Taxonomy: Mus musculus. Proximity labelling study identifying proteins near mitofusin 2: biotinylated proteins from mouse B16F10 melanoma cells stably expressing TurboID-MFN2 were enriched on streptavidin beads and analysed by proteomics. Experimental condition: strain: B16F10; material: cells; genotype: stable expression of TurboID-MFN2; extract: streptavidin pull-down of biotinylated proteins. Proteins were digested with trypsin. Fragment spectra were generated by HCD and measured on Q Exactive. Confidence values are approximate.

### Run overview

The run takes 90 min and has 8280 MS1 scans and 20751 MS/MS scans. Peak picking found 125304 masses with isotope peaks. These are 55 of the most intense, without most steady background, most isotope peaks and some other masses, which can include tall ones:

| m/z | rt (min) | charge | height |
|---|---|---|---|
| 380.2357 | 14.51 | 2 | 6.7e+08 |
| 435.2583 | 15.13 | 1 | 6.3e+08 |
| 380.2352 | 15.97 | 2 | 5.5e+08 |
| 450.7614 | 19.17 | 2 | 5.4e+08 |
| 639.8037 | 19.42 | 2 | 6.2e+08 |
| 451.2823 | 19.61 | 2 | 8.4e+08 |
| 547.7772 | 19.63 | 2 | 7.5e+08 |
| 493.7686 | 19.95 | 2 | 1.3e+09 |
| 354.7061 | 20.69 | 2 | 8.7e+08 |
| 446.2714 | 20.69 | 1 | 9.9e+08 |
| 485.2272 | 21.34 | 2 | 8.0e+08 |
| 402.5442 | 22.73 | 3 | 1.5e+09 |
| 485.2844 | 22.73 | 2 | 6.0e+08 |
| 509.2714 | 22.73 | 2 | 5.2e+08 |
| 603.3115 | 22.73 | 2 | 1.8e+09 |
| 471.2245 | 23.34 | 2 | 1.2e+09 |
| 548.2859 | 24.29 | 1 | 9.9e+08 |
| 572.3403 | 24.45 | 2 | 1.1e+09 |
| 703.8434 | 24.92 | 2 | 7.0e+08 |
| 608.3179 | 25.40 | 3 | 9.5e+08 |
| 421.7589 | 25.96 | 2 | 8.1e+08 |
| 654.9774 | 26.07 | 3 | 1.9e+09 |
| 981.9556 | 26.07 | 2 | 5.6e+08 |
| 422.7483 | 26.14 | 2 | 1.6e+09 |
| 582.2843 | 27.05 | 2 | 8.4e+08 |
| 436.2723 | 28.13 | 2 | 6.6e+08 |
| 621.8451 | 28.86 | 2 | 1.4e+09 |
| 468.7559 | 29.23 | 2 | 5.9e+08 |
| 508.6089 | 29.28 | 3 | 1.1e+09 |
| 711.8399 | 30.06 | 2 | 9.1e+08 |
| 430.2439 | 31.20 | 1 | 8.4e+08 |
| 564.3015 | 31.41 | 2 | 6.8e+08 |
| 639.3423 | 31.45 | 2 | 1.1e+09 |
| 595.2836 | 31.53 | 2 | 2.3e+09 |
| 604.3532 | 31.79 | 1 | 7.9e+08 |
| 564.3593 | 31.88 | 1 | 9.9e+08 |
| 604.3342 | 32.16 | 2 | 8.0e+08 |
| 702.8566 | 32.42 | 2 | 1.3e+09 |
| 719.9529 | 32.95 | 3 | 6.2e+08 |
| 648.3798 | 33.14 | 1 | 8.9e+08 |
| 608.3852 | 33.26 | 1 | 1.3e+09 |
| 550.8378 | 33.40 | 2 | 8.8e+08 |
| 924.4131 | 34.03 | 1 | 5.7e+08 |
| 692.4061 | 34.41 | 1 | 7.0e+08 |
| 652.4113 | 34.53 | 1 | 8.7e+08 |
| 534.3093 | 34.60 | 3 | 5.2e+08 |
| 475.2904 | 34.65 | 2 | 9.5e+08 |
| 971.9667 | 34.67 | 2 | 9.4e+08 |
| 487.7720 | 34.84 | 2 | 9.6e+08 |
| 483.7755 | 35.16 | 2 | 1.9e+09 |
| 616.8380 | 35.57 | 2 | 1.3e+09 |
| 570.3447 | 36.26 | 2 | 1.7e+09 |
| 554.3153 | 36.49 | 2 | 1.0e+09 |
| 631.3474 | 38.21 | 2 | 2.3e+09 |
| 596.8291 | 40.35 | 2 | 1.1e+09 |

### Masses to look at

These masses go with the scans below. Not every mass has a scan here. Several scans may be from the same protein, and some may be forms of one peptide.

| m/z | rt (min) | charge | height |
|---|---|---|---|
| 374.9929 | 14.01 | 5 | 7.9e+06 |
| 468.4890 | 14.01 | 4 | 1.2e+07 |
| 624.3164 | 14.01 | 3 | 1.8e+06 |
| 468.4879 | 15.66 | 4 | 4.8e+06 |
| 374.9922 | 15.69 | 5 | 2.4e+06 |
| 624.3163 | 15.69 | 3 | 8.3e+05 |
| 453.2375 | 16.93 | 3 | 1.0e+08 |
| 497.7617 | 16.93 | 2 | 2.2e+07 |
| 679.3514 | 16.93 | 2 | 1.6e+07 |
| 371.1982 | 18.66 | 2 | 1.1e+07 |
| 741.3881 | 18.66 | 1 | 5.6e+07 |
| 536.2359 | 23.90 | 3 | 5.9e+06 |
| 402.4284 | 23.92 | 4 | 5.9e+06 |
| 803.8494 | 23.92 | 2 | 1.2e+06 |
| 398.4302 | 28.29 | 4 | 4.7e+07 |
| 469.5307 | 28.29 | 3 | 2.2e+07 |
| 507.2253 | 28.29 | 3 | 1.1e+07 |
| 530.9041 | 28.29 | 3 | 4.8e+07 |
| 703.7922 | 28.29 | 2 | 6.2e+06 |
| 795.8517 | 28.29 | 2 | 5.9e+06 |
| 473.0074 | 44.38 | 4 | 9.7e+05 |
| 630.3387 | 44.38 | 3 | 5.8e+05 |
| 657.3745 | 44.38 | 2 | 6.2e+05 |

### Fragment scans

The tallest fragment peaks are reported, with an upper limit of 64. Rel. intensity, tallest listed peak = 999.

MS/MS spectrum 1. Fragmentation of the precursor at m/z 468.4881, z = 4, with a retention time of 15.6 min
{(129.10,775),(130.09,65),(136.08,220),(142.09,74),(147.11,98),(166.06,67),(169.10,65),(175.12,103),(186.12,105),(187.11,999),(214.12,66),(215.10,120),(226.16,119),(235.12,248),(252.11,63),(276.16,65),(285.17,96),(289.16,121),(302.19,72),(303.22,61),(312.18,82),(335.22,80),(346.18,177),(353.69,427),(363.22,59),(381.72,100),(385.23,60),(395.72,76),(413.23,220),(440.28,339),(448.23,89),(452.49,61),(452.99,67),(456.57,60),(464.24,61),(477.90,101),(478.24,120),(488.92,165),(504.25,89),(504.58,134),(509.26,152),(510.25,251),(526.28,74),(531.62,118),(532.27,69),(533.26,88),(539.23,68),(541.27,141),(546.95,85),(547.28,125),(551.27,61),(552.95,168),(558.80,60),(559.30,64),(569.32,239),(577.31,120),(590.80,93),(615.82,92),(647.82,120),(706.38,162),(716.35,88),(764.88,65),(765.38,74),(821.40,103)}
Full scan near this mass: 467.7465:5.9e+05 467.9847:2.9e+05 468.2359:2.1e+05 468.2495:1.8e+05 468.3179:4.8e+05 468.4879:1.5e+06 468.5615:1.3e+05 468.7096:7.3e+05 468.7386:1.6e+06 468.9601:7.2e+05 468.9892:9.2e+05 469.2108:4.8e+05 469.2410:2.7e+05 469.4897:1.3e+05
Top hit: DVKPHNVM[Oxidation]IDHEHRK
Reliability: confident
Close rivals: n/a
Ions assigned:
ion	m/z
y1-H2O+	129.10
y1-NH3+	130.09
y1+	147.11
internal NV-CO	186.12
a2+	187.11
internal NV	214.12
b2+	215.10
internal KP	226.16
internal PH	235.12
internal HN	252.11
y4-H2O++	276.16
b5++	289.16
y2+	303.22
b6++	346.18
y5++	353.69
internal KPH	363.22
b7++	395.72
y3+	440.28
internal PHNV	448.23
parent-NH3++++	464.24
y8-CH4SO++	509.26
y12+++	510.25
y8++	541.27
y13+++	552.95
y9-CH4SO++	558.80
b5-H2O+	559.30
y4+	569.32
b5+	577.31
y9++	590.80
y10-CH4SO++	615.82
y10++	647.82
y5+	706.38
b12++	716.35
y12++	764.88
y12++ isotope	765.38
y6+	821.40

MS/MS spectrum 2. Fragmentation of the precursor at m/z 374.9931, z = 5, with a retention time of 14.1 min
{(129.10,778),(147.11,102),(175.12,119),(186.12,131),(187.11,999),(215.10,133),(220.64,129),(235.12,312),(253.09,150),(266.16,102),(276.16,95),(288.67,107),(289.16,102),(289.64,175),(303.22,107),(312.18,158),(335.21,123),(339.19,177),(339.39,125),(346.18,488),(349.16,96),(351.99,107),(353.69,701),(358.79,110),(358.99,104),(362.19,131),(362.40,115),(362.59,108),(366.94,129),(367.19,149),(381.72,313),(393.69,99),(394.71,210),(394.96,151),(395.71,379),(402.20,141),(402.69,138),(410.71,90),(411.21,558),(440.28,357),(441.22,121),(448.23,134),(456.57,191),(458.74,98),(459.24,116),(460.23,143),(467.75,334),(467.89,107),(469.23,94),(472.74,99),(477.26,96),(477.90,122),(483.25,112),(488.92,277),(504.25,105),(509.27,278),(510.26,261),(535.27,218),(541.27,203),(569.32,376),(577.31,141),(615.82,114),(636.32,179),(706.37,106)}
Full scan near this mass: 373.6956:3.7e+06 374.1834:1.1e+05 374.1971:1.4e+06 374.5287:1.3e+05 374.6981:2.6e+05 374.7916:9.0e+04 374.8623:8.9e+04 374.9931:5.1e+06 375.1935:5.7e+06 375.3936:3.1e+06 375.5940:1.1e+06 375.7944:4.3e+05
The same neutral mass as scan 1, in a different charge state, but 2 min earlier. The peaks in common include scan 1's y1+, y2+, y3+, y4+, y5+, y5++, y8++ and y12+++.
Top hit: DVKPHNVM[Oxidation]IDHEHRK
Reliability: confident
Close rivals: n/a
Ions assigned:
ion	m/z
y1-H2O+	129.10
y1+	147.11
a2+	187.11
b2+	215.10
y3++	220.64
internal PH	235.12
internal DH	253.09
y4-H2O++	276.16
b5++	289.16
y2+	303.22
b6++	346.18
internal PHN	349.16
y14^5	351.99
y5++	353.69
parent-CH4SO^5	362.19
parent-CH4SO^5 isotope	362.40
parent-CH4SO^5 2nd isotope	362.59
b7++	395.71
y6-H2O++	402.20
y6-NH3++	402.69
y6++	411.21
y3+	440.28
internal PHNV	448.23
y7-H2O++	458.74
b8-H2O++	460.23
y7++	467.75
b8++	469.23
internal KPHN	477.26
y8-CH4SO++	509.27
y12+++	510.26
y8++	541.27
y4+	569.32
b5+	577.31
y5+	706.37

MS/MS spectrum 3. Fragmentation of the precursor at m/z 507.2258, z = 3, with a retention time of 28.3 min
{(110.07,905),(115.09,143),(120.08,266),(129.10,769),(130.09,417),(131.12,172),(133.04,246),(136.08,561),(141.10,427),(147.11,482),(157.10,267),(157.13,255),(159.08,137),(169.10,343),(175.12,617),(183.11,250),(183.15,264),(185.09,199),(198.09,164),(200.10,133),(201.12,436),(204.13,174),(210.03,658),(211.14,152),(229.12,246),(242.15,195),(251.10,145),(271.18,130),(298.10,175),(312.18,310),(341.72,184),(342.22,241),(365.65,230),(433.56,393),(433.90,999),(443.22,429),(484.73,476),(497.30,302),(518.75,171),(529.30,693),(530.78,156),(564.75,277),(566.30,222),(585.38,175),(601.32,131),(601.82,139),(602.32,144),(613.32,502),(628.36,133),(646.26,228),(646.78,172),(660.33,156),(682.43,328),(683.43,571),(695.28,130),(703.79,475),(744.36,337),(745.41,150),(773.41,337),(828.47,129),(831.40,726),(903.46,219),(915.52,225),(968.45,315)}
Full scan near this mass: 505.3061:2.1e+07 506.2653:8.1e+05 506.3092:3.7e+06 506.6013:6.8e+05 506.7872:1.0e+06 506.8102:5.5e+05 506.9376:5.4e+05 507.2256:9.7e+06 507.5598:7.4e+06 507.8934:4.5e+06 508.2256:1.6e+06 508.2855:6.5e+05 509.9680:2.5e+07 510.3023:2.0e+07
Top hit: LDYC[Carbamidomethyl]HSMGIMHR
Reliability: confident
Close rivals: n/a
Ions assigned:
ion	m/z
immonium H	110.07
immonium C(cam)	133.04
immonium Y	136.08
y1+	175.12
a2+	201.12
b2+	229.12
y2+	312.18
y3+	443.22
y8++	484.73
y9++	564.75
y5+	613.32
y11-NH3++	695.28
y11++	703.79
y6+	744.36
y7+	831.40
y8+	968.45

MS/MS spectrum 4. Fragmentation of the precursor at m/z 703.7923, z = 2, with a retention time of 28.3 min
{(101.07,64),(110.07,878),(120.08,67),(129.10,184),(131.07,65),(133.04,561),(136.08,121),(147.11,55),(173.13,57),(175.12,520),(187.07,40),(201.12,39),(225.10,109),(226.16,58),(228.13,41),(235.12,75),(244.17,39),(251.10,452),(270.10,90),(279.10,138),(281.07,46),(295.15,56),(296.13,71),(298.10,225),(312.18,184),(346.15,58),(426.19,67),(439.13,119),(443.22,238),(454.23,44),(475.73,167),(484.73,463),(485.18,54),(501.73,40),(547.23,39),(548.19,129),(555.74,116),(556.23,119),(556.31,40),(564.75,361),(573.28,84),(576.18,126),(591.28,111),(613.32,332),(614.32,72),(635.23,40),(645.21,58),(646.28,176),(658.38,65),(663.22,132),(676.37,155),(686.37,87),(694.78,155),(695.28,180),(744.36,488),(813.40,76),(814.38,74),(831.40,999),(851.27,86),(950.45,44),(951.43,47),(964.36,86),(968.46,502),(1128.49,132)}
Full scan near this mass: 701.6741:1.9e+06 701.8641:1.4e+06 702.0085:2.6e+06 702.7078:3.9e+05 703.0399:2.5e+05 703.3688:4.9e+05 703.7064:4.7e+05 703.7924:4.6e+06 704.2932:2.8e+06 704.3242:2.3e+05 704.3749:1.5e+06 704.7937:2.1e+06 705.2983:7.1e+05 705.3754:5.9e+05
Against scan 3, this peptide measures about 113.09 Da lighter. The two peak together, so the shorter may have broken off the longer in the ion source. Shared peaks include that scan's y2+, y3+, y5+, y6+, y7+, y8+, y8++ and y9++.
Top hit: DYC[Carbamidomethyl]HSMGIMHR
Reliability: confident
Close rivals: n/a
Ions assigned:
ion	m/z
immonium H	110.07
immonium C(cam)	133.04
immonium Y	136.08
y1+	175.12
internal HS	225.10
a2+	251.10
internal C[Carbamidomethyl]H-CO	270.10
b2+	279.10
y2-NH3+	295.15
internal C[Carbamidomethyl]H	298.10
y2+	312.18
y3-NH3+	426.19
b3+	439.13
y3+	443.22
y8-H2O++	475.73
y8++	484.73
a4+	548.19
y9-H2O++	555.74
y9-NH3++	556.23
y4+	556.31
y9++	564.75
b4+	576.18
y5+	613.32
a5+	635.23
b5-H2O+	645.21
y10++	646.28
b5+	663.22
parent-H2O++	694.78
parent-NH3++	695.28
y6+	744.36
y7+	831.40
b7+	851.27
y8-H2O+	950.45
y8-NH3+	951.43
b8+	964.36
y8+	968.46
y9+	1128.49

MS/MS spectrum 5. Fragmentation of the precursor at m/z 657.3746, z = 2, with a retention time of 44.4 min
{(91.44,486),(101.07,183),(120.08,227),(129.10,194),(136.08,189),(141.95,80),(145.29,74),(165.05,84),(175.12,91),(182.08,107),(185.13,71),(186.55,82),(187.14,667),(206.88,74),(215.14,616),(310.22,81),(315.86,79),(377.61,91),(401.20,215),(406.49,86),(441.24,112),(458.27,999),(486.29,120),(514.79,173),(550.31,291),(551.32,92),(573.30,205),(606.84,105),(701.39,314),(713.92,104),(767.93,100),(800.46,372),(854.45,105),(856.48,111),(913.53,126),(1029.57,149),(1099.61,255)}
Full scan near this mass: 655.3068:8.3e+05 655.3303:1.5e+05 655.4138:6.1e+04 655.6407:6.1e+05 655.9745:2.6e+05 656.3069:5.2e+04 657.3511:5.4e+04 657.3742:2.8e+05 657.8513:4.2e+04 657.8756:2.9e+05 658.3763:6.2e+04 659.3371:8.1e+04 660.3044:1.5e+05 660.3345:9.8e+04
Top hit: TLADIVKDPVSR
Reliability: confident
Close rivals: n/a
Ions assigned:
ion	m/z
y1+	175.12
internal LA	185.13
a2+	187.14
b2+	215.14
b4+	401.20
y4-NH3+	441.24
y4+	458.27
y9++	514.79
y10++	550.31
y5+	573.30
y11++	606.84
y6+	701.39
y7+	800.46
b8+	856.48
y8+	913.53
y10+	1099.61

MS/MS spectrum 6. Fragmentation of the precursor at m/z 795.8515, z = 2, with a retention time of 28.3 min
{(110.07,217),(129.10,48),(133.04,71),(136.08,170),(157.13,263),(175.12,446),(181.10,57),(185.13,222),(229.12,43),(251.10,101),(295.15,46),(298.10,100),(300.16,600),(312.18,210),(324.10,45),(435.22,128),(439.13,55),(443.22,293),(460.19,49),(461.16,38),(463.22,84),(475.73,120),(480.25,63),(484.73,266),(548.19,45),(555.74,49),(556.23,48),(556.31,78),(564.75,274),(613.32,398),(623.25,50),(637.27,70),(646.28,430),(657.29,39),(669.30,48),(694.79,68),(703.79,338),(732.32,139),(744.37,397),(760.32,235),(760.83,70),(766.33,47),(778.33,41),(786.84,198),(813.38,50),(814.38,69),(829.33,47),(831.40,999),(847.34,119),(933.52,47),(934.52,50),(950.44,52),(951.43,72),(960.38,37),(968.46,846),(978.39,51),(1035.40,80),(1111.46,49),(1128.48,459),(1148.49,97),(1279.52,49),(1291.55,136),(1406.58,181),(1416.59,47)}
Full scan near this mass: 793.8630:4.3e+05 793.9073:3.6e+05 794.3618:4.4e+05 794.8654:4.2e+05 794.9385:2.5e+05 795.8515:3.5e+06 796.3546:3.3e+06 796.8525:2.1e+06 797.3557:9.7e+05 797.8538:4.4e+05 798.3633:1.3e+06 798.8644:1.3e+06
Relative to scan 3, this peptide measures about 71.03 Da heavier. The two peak together, so the shorter may have broken off the longer in the ion source. Shared peaks include scan 3's y3+, y5+, y6+, y7+, y8+, y8++, y9++ and y11++. Shifted by that mass: scan 3's b2+ to 300.16 (b3+ here).
Top hit: ALDYC[Carbamidomethyl]HSMGIMHR
Reliability: confident
Close rivals: n/a
Ions assigned:
ion	m/z
immonium H	110.07
immonium C(cam)	133.04
immonium Y	136.08
a2+	157.13
y1+	175.12
b2+	185.13
internal LD	229.12
y2-NH3+	295.15
internal C[Carbamidomethyl]H	298.10
b3+	300.16
y2+	312.18
internal YC[Carbamidomethyl]	324.10
a4+	435.22
internal DYC[Carbamidomethyl]	439.13
y3+	443.22
internal YC[Carbamidomethyl]H	461.16
b4+	463.22
y8-H2O++	475.73
y8++	484.73
internal YC[Carbamidomethyl]HS	548.19
y9-H2O++	555.74
y9-NH3++	556.23
y9++	564.75
y5+	613.32
b5+	623.25
y10-H2O++	637.27
y10++	646.28
y11-H2O++	694.79
y11++	703.79
y6+	744.37
parent-H2O++	786.84
y7-H2O+	813.38
y7-NH3+	814.38
b7-H2O+	829.33
y7+	831.40
b7+	847.34
y8-H2O+	950.44
y8-NH3+	951.43
b8-H2O+	960.38
y8+	968.46
b8+	978.39
b9+	1035.40
y9-NH3+	1111.46
y9+	1128.48
b10+	1148.49
b11+	1279.52
y10+	1291.55
y11+	1406.58
b12+	1416.59

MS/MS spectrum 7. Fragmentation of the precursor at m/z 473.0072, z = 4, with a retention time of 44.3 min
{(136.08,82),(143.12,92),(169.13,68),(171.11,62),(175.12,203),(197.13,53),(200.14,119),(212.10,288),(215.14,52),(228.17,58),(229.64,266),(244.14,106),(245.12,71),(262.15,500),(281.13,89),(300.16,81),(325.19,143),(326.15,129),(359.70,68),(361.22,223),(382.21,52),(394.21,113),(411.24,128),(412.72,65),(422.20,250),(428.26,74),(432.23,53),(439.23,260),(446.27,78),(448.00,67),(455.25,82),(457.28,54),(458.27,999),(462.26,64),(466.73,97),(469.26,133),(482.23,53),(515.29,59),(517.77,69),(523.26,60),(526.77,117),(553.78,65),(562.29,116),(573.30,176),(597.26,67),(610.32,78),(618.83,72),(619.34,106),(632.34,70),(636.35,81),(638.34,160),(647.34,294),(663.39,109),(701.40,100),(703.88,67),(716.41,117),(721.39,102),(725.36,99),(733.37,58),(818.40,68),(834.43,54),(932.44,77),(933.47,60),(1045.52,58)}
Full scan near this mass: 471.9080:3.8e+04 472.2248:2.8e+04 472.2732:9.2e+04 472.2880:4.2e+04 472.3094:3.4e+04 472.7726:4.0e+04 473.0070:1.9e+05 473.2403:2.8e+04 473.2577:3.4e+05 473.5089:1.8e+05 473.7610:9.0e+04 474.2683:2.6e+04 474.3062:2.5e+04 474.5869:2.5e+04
Relative to scan 5, the neutral mass is about 575.27 Da heavier. The two peak together, so the shorter may have broken off the longer in the ion source. Recurring here: scan 5's y1+, y4+, y5+ and y6+.
Top hit: GGPNIITLADIVKDPVSR with an aluminium ion in place of three protons (+23.958 Da); the site is not settled
Reliability: probable
Close rivals: n/a
Ions assigned:
ion	m/z
internal PV-CO	169.13
y1+	175.12
internal PV	197.13
b3+	212.10
internal IT	215.14
internal VK	228.17
y4++	229.64
y2-H2O+	244.14
y2-NH3+	245.12
y2+	262.15
internal PNI	325.19
b4+	326.15
y3+	361.22
a5+	411.24
b5-NH3+	422.20
b5+	439.23
y8++	457.28
y4+	458.27
y9-H2O++	517.77
y9++	526.77
y10++	562.29
y5+	573.30
y11-NH3++	610.32
y11++	618.83
y6+	701.40

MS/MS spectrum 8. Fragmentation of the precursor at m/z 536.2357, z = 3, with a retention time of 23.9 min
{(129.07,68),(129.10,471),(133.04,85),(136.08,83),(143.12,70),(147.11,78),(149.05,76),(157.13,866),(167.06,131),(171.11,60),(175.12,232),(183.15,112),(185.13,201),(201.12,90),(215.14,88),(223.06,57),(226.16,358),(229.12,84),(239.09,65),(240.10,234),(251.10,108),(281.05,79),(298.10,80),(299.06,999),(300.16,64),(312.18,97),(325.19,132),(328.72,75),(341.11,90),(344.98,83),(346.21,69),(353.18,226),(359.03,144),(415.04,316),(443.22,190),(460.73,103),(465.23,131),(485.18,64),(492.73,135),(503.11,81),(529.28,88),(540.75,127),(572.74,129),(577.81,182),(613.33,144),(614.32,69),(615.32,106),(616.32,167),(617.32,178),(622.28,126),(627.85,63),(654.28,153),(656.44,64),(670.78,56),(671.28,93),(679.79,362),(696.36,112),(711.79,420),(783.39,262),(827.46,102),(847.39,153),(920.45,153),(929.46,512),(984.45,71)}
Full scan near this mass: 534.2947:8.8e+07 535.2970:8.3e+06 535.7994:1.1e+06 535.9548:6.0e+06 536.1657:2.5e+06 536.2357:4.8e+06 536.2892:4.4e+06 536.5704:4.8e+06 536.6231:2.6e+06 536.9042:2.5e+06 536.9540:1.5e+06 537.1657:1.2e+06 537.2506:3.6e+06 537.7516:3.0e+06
Compared with scan 6, this peptide measures about 16.00 Da heavier. Shared peaks include that scan's b2+, b3+, y1+, y2+, y3+ and y5+. Shifted by that mass, divided by the ion's charge: scan 6's y7+ to 847.39, y8+ to 984.45, y8++ to 492.73, y9++ to 572.74, y10++ to 654.28.
Top hit: ALDYC[Carbamidomethyl]HSM[Oxidation]GIMHR
Reliability: confident
Close rivals: n/a
Ions assigned:
ion	m/z
immonium C(cam)	133.04
immonium Y	136.08
a2+	157.13
y1+	175.12
b2+	185.13
b3+	300.16
y2+	312.18
y3+	443.22
y8-CH4SO++	460.73
y8++	492.73
y9-CH4SO++	540.75
y9++	572.74
y5+	613.33
y10-CH4SO++	622.28
y10++	654.28
y11-CH4SO++	679.79
y6-CH4SO+	696.36
y11++	711.79
y7-CH4SO+	783.39
y7+	847.39
y8-CH4SO+	920.45
y8+	984.45

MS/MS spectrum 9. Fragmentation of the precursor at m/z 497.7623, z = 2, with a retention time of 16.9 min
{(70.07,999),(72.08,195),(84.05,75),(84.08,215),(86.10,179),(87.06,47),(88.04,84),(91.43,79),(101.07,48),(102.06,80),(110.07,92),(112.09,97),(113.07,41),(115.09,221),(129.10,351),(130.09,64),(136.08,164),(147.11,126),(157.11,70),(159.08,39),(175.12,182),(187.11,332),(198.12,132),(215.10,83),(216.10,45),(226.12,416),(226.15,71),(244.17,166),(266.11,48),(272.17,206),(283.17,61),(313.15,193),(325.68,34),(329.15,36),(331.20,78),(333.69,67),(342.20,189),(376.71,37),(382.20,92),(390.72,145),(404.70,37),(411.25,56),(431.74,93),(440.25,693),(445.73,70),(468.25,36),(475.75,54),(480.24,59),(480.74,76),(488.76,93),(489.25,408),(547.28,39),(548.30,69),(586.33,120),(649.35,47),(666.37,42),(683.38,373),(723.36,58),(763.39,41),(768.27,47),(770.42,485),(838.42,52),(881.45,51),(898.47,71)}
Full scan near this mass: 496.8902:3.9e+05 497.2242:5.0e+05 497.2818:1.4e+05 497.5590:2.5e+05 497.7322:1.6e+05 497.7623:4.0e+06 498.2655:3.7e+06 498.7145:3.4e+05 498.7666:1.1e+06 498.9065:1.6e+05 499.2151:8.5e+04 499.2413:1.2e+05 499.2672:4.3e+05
Top hit: DVNTHRPR
Reliability: confident
Close rivals: n/a
Ions assigned:
ion	m/z
immonium P	70.07
immonium V	72.08
immonium N	87.06
a1+	88.04
immonium H	110.07
immonium R-NH3	112.09
y1-H2O+	157.11
y1+	175.12
a2+	187.11
b2+	215.10
internal NT	216.10
y2+	272.17
y4++	283.17
b3+	329.15
y5++	333.69
y6-NH3++	382.20
y6++	390.72
y3-NH3+	411.25
y7-NH3++	431.74
y7++	440.25
parent-H2O++	488.76
parent-NH3++	489.25
y5-NH3+	649.35
b6+	723.36
y6-NH3+	763.39

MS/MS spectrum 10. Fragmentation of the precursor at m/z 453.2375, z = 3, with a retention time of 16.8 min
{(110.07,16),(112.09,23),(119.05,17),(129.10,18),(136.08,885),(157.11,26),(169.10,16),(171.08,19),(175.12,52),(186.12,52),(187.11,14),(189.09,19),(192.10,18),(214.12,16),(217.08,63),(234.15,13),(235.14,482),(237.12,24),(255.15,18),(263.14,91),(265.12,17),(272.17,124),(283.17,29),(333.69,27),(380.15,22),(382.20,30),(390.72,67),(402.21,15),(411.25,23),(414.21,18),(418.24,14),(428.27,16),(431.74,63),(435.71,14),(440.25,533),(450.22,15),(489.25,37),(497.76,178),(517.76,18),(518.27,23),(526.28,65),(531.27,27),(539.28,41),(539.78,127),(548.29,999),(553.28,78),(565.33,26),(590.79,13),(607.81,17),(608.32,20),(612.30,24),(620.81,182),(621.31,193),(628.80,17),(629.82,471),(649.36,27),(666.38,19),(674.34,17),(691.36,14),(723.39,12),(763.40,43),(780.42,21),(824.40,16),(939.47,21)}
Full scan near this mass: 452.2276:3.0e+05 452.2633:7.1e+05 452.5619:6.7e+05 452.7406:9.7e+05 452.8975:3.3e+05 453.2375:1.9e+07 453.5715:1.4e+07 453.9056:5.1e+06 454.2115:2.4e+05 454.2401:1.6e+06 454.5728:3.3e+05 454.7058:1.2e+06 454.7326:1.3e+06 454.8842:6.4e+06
Compared with scan 9, this peptide measures about 363.18 Da heavier. The two peak together, so the shorter may have broken off the longer in the ion source. Recurring here: that scan's y1+, y2+, y4++, y5++, y6++ and y7++.
Top hit: VYTDVNTHRPR
Reliability: confident
Close rivals: n/a
Ions assigned:
ion	m/z
immonium H	110.07
immonium R-NH3	112.09
immonium Y	136.08
y1-H2O+	157.11
y1+	175.12
internal VN-CO	186.12
internal TD-CO	189.09
internal VN	214.12
internal TD	217.08
a2+	235.14
internal YT-CO	237.12
y2-NH3+	255.15
b2+	263.14
internal YT	265.12
y2+	272.17
y4++	283.17
y5++	333.69
internal YTD	380.15
y6-NH3++	382.20
y6++	390.72
y3-NH3+	411.25
y3+	428.27
y7-NH3++	431.74
y7++	440.25
y8-NH3++	489.25
y8++	497.76
y9-H2O++	539.28
y9-NH3++	539.78
y9++	548.29
y4+	565.33
y10-H2O++	620.81
y10-H2O++ isotope	621.31
y10++	629.82
y5+	666.38
y6-NH3+	763.40
y6+	780.42

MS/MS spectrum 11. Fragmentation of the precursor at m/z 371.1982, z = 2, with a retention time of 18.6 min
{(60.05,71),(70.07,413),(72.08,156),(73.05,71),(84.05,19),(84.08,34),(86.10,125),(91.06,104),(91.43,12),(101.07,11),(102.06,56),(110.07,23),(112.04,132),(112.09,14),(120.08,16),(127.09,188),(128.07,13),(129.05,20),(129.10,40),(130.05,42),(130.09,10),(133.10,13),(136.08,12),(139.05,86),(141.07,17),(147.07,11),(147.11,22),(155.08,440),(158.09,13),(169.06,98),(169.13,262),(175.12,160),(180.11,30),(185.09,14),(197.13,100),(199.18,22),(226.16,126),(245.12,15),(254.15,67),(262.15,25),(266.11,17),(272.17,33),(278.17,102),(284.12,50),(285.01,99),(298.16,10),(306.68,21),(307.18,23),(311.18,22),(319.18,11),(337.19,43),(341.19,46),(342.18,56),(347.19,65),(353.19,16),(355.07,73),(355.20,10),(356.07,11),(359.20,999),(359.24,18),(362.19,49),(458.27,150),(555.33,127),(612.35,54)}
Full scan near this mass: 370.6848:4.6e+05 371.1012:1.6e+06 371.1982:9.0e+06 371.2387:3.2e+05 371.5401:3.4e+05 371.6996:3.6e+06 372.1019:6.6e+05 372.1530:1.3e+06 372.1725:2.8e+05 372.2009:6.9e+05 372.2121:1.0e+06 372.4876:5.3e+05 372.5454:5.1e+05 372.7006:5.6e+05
Top hit: [Acetyl]-SGPVPSR
Reliability: confident
Close rivals: n/a
Ions assigned:
ion	m/z
immonium S	60.05
immonium P	70.07
immonium V	72.08
a1+	102.06
immonium R-NH3	112.09
internal GP-CO	127.09
b1+	130.05
internal GP	155.08
y1-NH3+	158.09
b2-H2O+	169.06
internal PV-CO	169.13
y1+	175.12
internal PS	185.09
internal PV	197.13
y2-NH3+	245.12
internal GPV	254.15
y2+	262.15
b3-H2O+	266.11
y5++	278.17
b3+	284.12
y6-NH3++	298.16
y6++	306.68
y3-H2O+	341.19
y3-NH3+	342.18
y3+	359.20
parent-H2O++	362.19
y4+	458.27
y5+	555.33
y6+	612.35

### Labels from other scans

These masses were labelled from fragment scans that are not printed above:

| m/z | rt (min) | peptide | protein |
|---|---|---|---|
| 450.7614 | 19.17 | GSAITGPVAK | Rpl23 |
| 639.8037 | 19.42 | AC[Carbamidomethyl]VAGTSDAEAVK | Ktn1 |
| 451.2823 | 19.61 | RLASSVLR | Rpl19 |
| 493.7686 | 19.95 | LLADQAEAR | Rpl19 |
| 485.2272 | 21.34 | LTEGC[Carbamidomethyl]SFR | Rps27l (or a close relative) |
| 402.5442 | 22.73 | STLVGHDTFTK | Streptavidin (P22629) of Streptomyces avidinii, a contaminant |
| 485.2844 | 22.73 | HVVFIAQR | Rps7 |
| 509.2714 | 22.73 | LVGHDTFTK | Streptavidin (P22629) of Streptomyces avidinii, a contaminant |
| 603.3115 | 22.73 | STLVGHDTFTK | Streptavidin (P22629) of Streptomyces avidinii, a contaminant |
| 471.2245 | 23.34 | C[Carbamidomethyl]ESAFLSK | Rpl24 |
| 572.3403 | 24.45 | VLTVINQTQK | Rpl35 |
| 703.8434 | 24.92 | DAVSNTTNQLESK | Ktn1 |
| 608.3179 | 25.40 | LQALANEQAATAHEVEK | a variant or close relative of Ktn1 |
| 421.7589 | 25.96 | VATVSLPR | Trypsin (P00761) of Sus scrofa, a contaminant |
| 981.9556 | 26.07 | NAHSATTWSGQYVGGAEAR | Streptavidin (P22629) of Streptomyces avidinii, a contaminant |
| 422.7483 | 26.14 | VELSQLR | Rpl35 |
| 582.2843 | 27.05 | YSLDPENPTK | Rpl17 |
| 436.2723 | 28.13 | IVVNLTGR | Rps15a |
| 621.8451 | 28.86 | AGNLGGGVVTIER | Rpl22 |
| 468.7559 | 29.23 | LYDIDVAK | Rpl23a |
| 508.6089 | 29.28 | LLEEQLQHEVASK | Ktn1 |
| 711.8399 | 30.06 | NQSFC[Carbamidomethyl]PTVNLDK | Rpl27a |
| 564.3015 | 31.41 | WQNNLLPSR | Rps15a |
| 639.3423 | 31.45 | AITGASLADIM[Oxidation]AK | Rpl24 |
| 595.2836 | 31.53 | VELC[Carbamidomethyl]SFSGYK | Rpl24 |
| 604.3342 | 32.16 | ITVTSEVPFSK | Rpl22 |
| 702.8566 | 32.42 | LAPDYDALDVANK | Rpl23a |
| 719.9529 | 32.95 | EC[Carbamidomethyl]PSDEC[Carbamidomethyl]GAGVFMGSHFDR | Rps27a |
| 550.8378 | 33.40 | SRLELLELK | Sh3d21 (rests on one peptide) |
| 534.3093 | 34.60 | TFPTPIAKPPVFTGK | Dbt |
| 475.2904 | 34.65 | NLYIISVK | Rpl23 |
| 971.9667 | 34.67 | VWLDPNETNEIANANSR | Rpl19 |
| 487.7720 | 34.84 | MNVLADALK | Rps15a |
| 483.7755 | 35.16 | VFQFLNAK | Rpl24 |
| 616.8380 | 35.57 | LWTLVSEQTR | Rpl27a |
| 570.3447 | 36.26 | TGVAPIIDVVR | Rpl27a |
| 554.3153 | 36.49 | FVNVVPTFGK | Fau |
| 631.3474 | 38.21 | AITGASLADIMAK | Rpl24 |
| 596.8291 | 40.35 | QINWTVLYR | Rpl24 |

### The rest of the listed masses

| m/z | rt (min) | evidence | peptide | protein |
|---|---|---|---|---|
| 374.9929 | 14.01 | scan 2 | DVKPHNVM[Oxidation]IDHEHRK | Csnk2a1 |
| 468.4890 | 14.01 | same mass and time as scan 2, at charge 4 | DVKPHNVM[Oxidation]IDHEHRK | Csnk2a1 |
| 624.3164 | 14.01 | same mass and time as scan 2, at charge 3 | DVKPHNVM[Oxidation]IDHEHRK | Csnk2a1 |
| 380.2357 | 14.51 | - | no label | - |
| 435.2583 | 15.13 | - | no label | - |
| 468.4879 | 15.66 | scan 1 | DVKPHNVM[Oxidation]IDHEHRK | Csnk2a1 |
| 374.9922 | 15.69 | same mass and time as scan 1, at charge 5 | DVKPHNVM[Oxidation]IDHEHRK | Csnk2a1 |
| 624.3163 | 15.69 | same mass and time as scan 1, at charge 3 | DVKPHNVM[Oxidation]IDHEHRK | Csnk2a1 |
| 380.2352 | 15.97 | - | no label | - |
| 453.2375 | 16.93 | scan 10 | VYTDVNTHRPR | Csnk2a1 |
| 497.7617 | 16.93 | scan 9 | DVNTHRPR | Csnk2a1 |
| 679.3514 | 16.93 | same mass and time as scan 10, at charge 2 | VYTDVNTHRPR | Csnk2a1 |
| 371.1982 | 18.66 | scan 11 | [Acetyl]-SGPVPSR | Csnk2a1 |
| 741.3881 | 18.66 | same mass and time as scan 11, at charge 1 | [Acetyl]-SGPVPSR | Csnk2a1 |
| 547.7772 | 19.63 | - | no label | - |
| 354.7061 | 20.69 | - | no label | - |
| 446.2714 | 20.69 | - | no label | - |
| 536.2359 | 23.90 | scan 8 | ALDYC[Carbamidomethyl]HSM[Oxidation]GIMHR | Csnk2a1 |
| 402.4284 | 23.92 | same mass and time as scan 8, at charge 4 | ALDYC[Carbamidomethyl]HSM[Oxidation]GIMHR | Csnk2a1 |
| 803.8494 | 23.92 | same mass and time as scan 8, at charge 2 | ALDYC[Carbamidomethyl]HSM[Oxidation]GIMHR | Csnk2a1 |
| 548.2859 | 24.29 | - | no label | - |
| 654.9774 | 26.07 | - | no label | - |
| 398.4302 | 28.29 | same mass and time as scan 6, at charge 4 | ALDYC[Carbamidomethyl]HSMGIMHR | Csnk2a1 |
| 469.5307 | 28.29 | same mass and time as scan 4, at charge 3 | DYC[Carbamidomethyl]HSMGIMHR | Csnk2a1 |
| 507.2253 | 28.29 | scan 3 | LDYC[Carbamidomethyl]HSMGIMHR | Csnk2a1 |
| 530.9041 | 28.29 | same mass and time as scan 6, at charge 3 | ALDYC[Carbamidomethyl]HSMGIMHR | Csnk2a1 |
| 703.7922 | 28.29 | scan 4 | DYC[Carbamidomethyl]HSMGIMHR | Csnk2a1 |
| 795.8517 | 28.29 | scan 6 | ALDYC[Carbamidomethyl]HSMGIMHR | Csnk2a1 |
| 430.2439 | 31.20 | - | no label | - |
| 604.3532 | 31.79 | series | likely an ethoxylated polymer, in a series with steps of C2H4O | - |
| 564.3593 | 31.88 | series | likely an ethoxylated polymer, in a series with steps of C2H4O | - |
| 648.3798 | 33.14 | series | likely an ethoxylated polymer, in a series with steps of C2H4O | - |
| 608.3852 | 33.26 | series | likely an ethoxylated polymer, in a series with steps of C2H4O | - |
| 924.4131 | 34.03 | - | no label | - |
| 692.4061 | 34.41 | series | likely an ethoxylated polymer, in a series with steps of C2H4O | - |
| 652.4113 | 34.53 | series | likely an ethoxylated polymer, in a series with steps of C2H4O | - |
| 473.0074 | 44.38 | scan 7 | GGPNIITLADIVKDPVSR, carrying an aluminium ion in place of three protons (+23.958 Da) at an undetermined site | Csnk2a1 |
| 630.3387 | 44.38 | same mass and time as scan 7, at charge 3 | GGPNIITLADIVKDPVSR with an aluminium ion in place of three protons (+23.958 Da) (unlocalised) | Csnk2a1 |
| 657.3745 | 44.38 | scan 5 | TLADIVKDPVSR | Csnk2a1 |

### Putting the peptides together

- Scans 1, 2, 3, 4, 5, 6, 7, 8, 9, 10 and 11: 9 peptides of Casein kinase II subunit alpha (Csnk2a1, Q60737). These scans cover residues 2-8, 11-21, 90-107 and 143-170 of its 391 residues.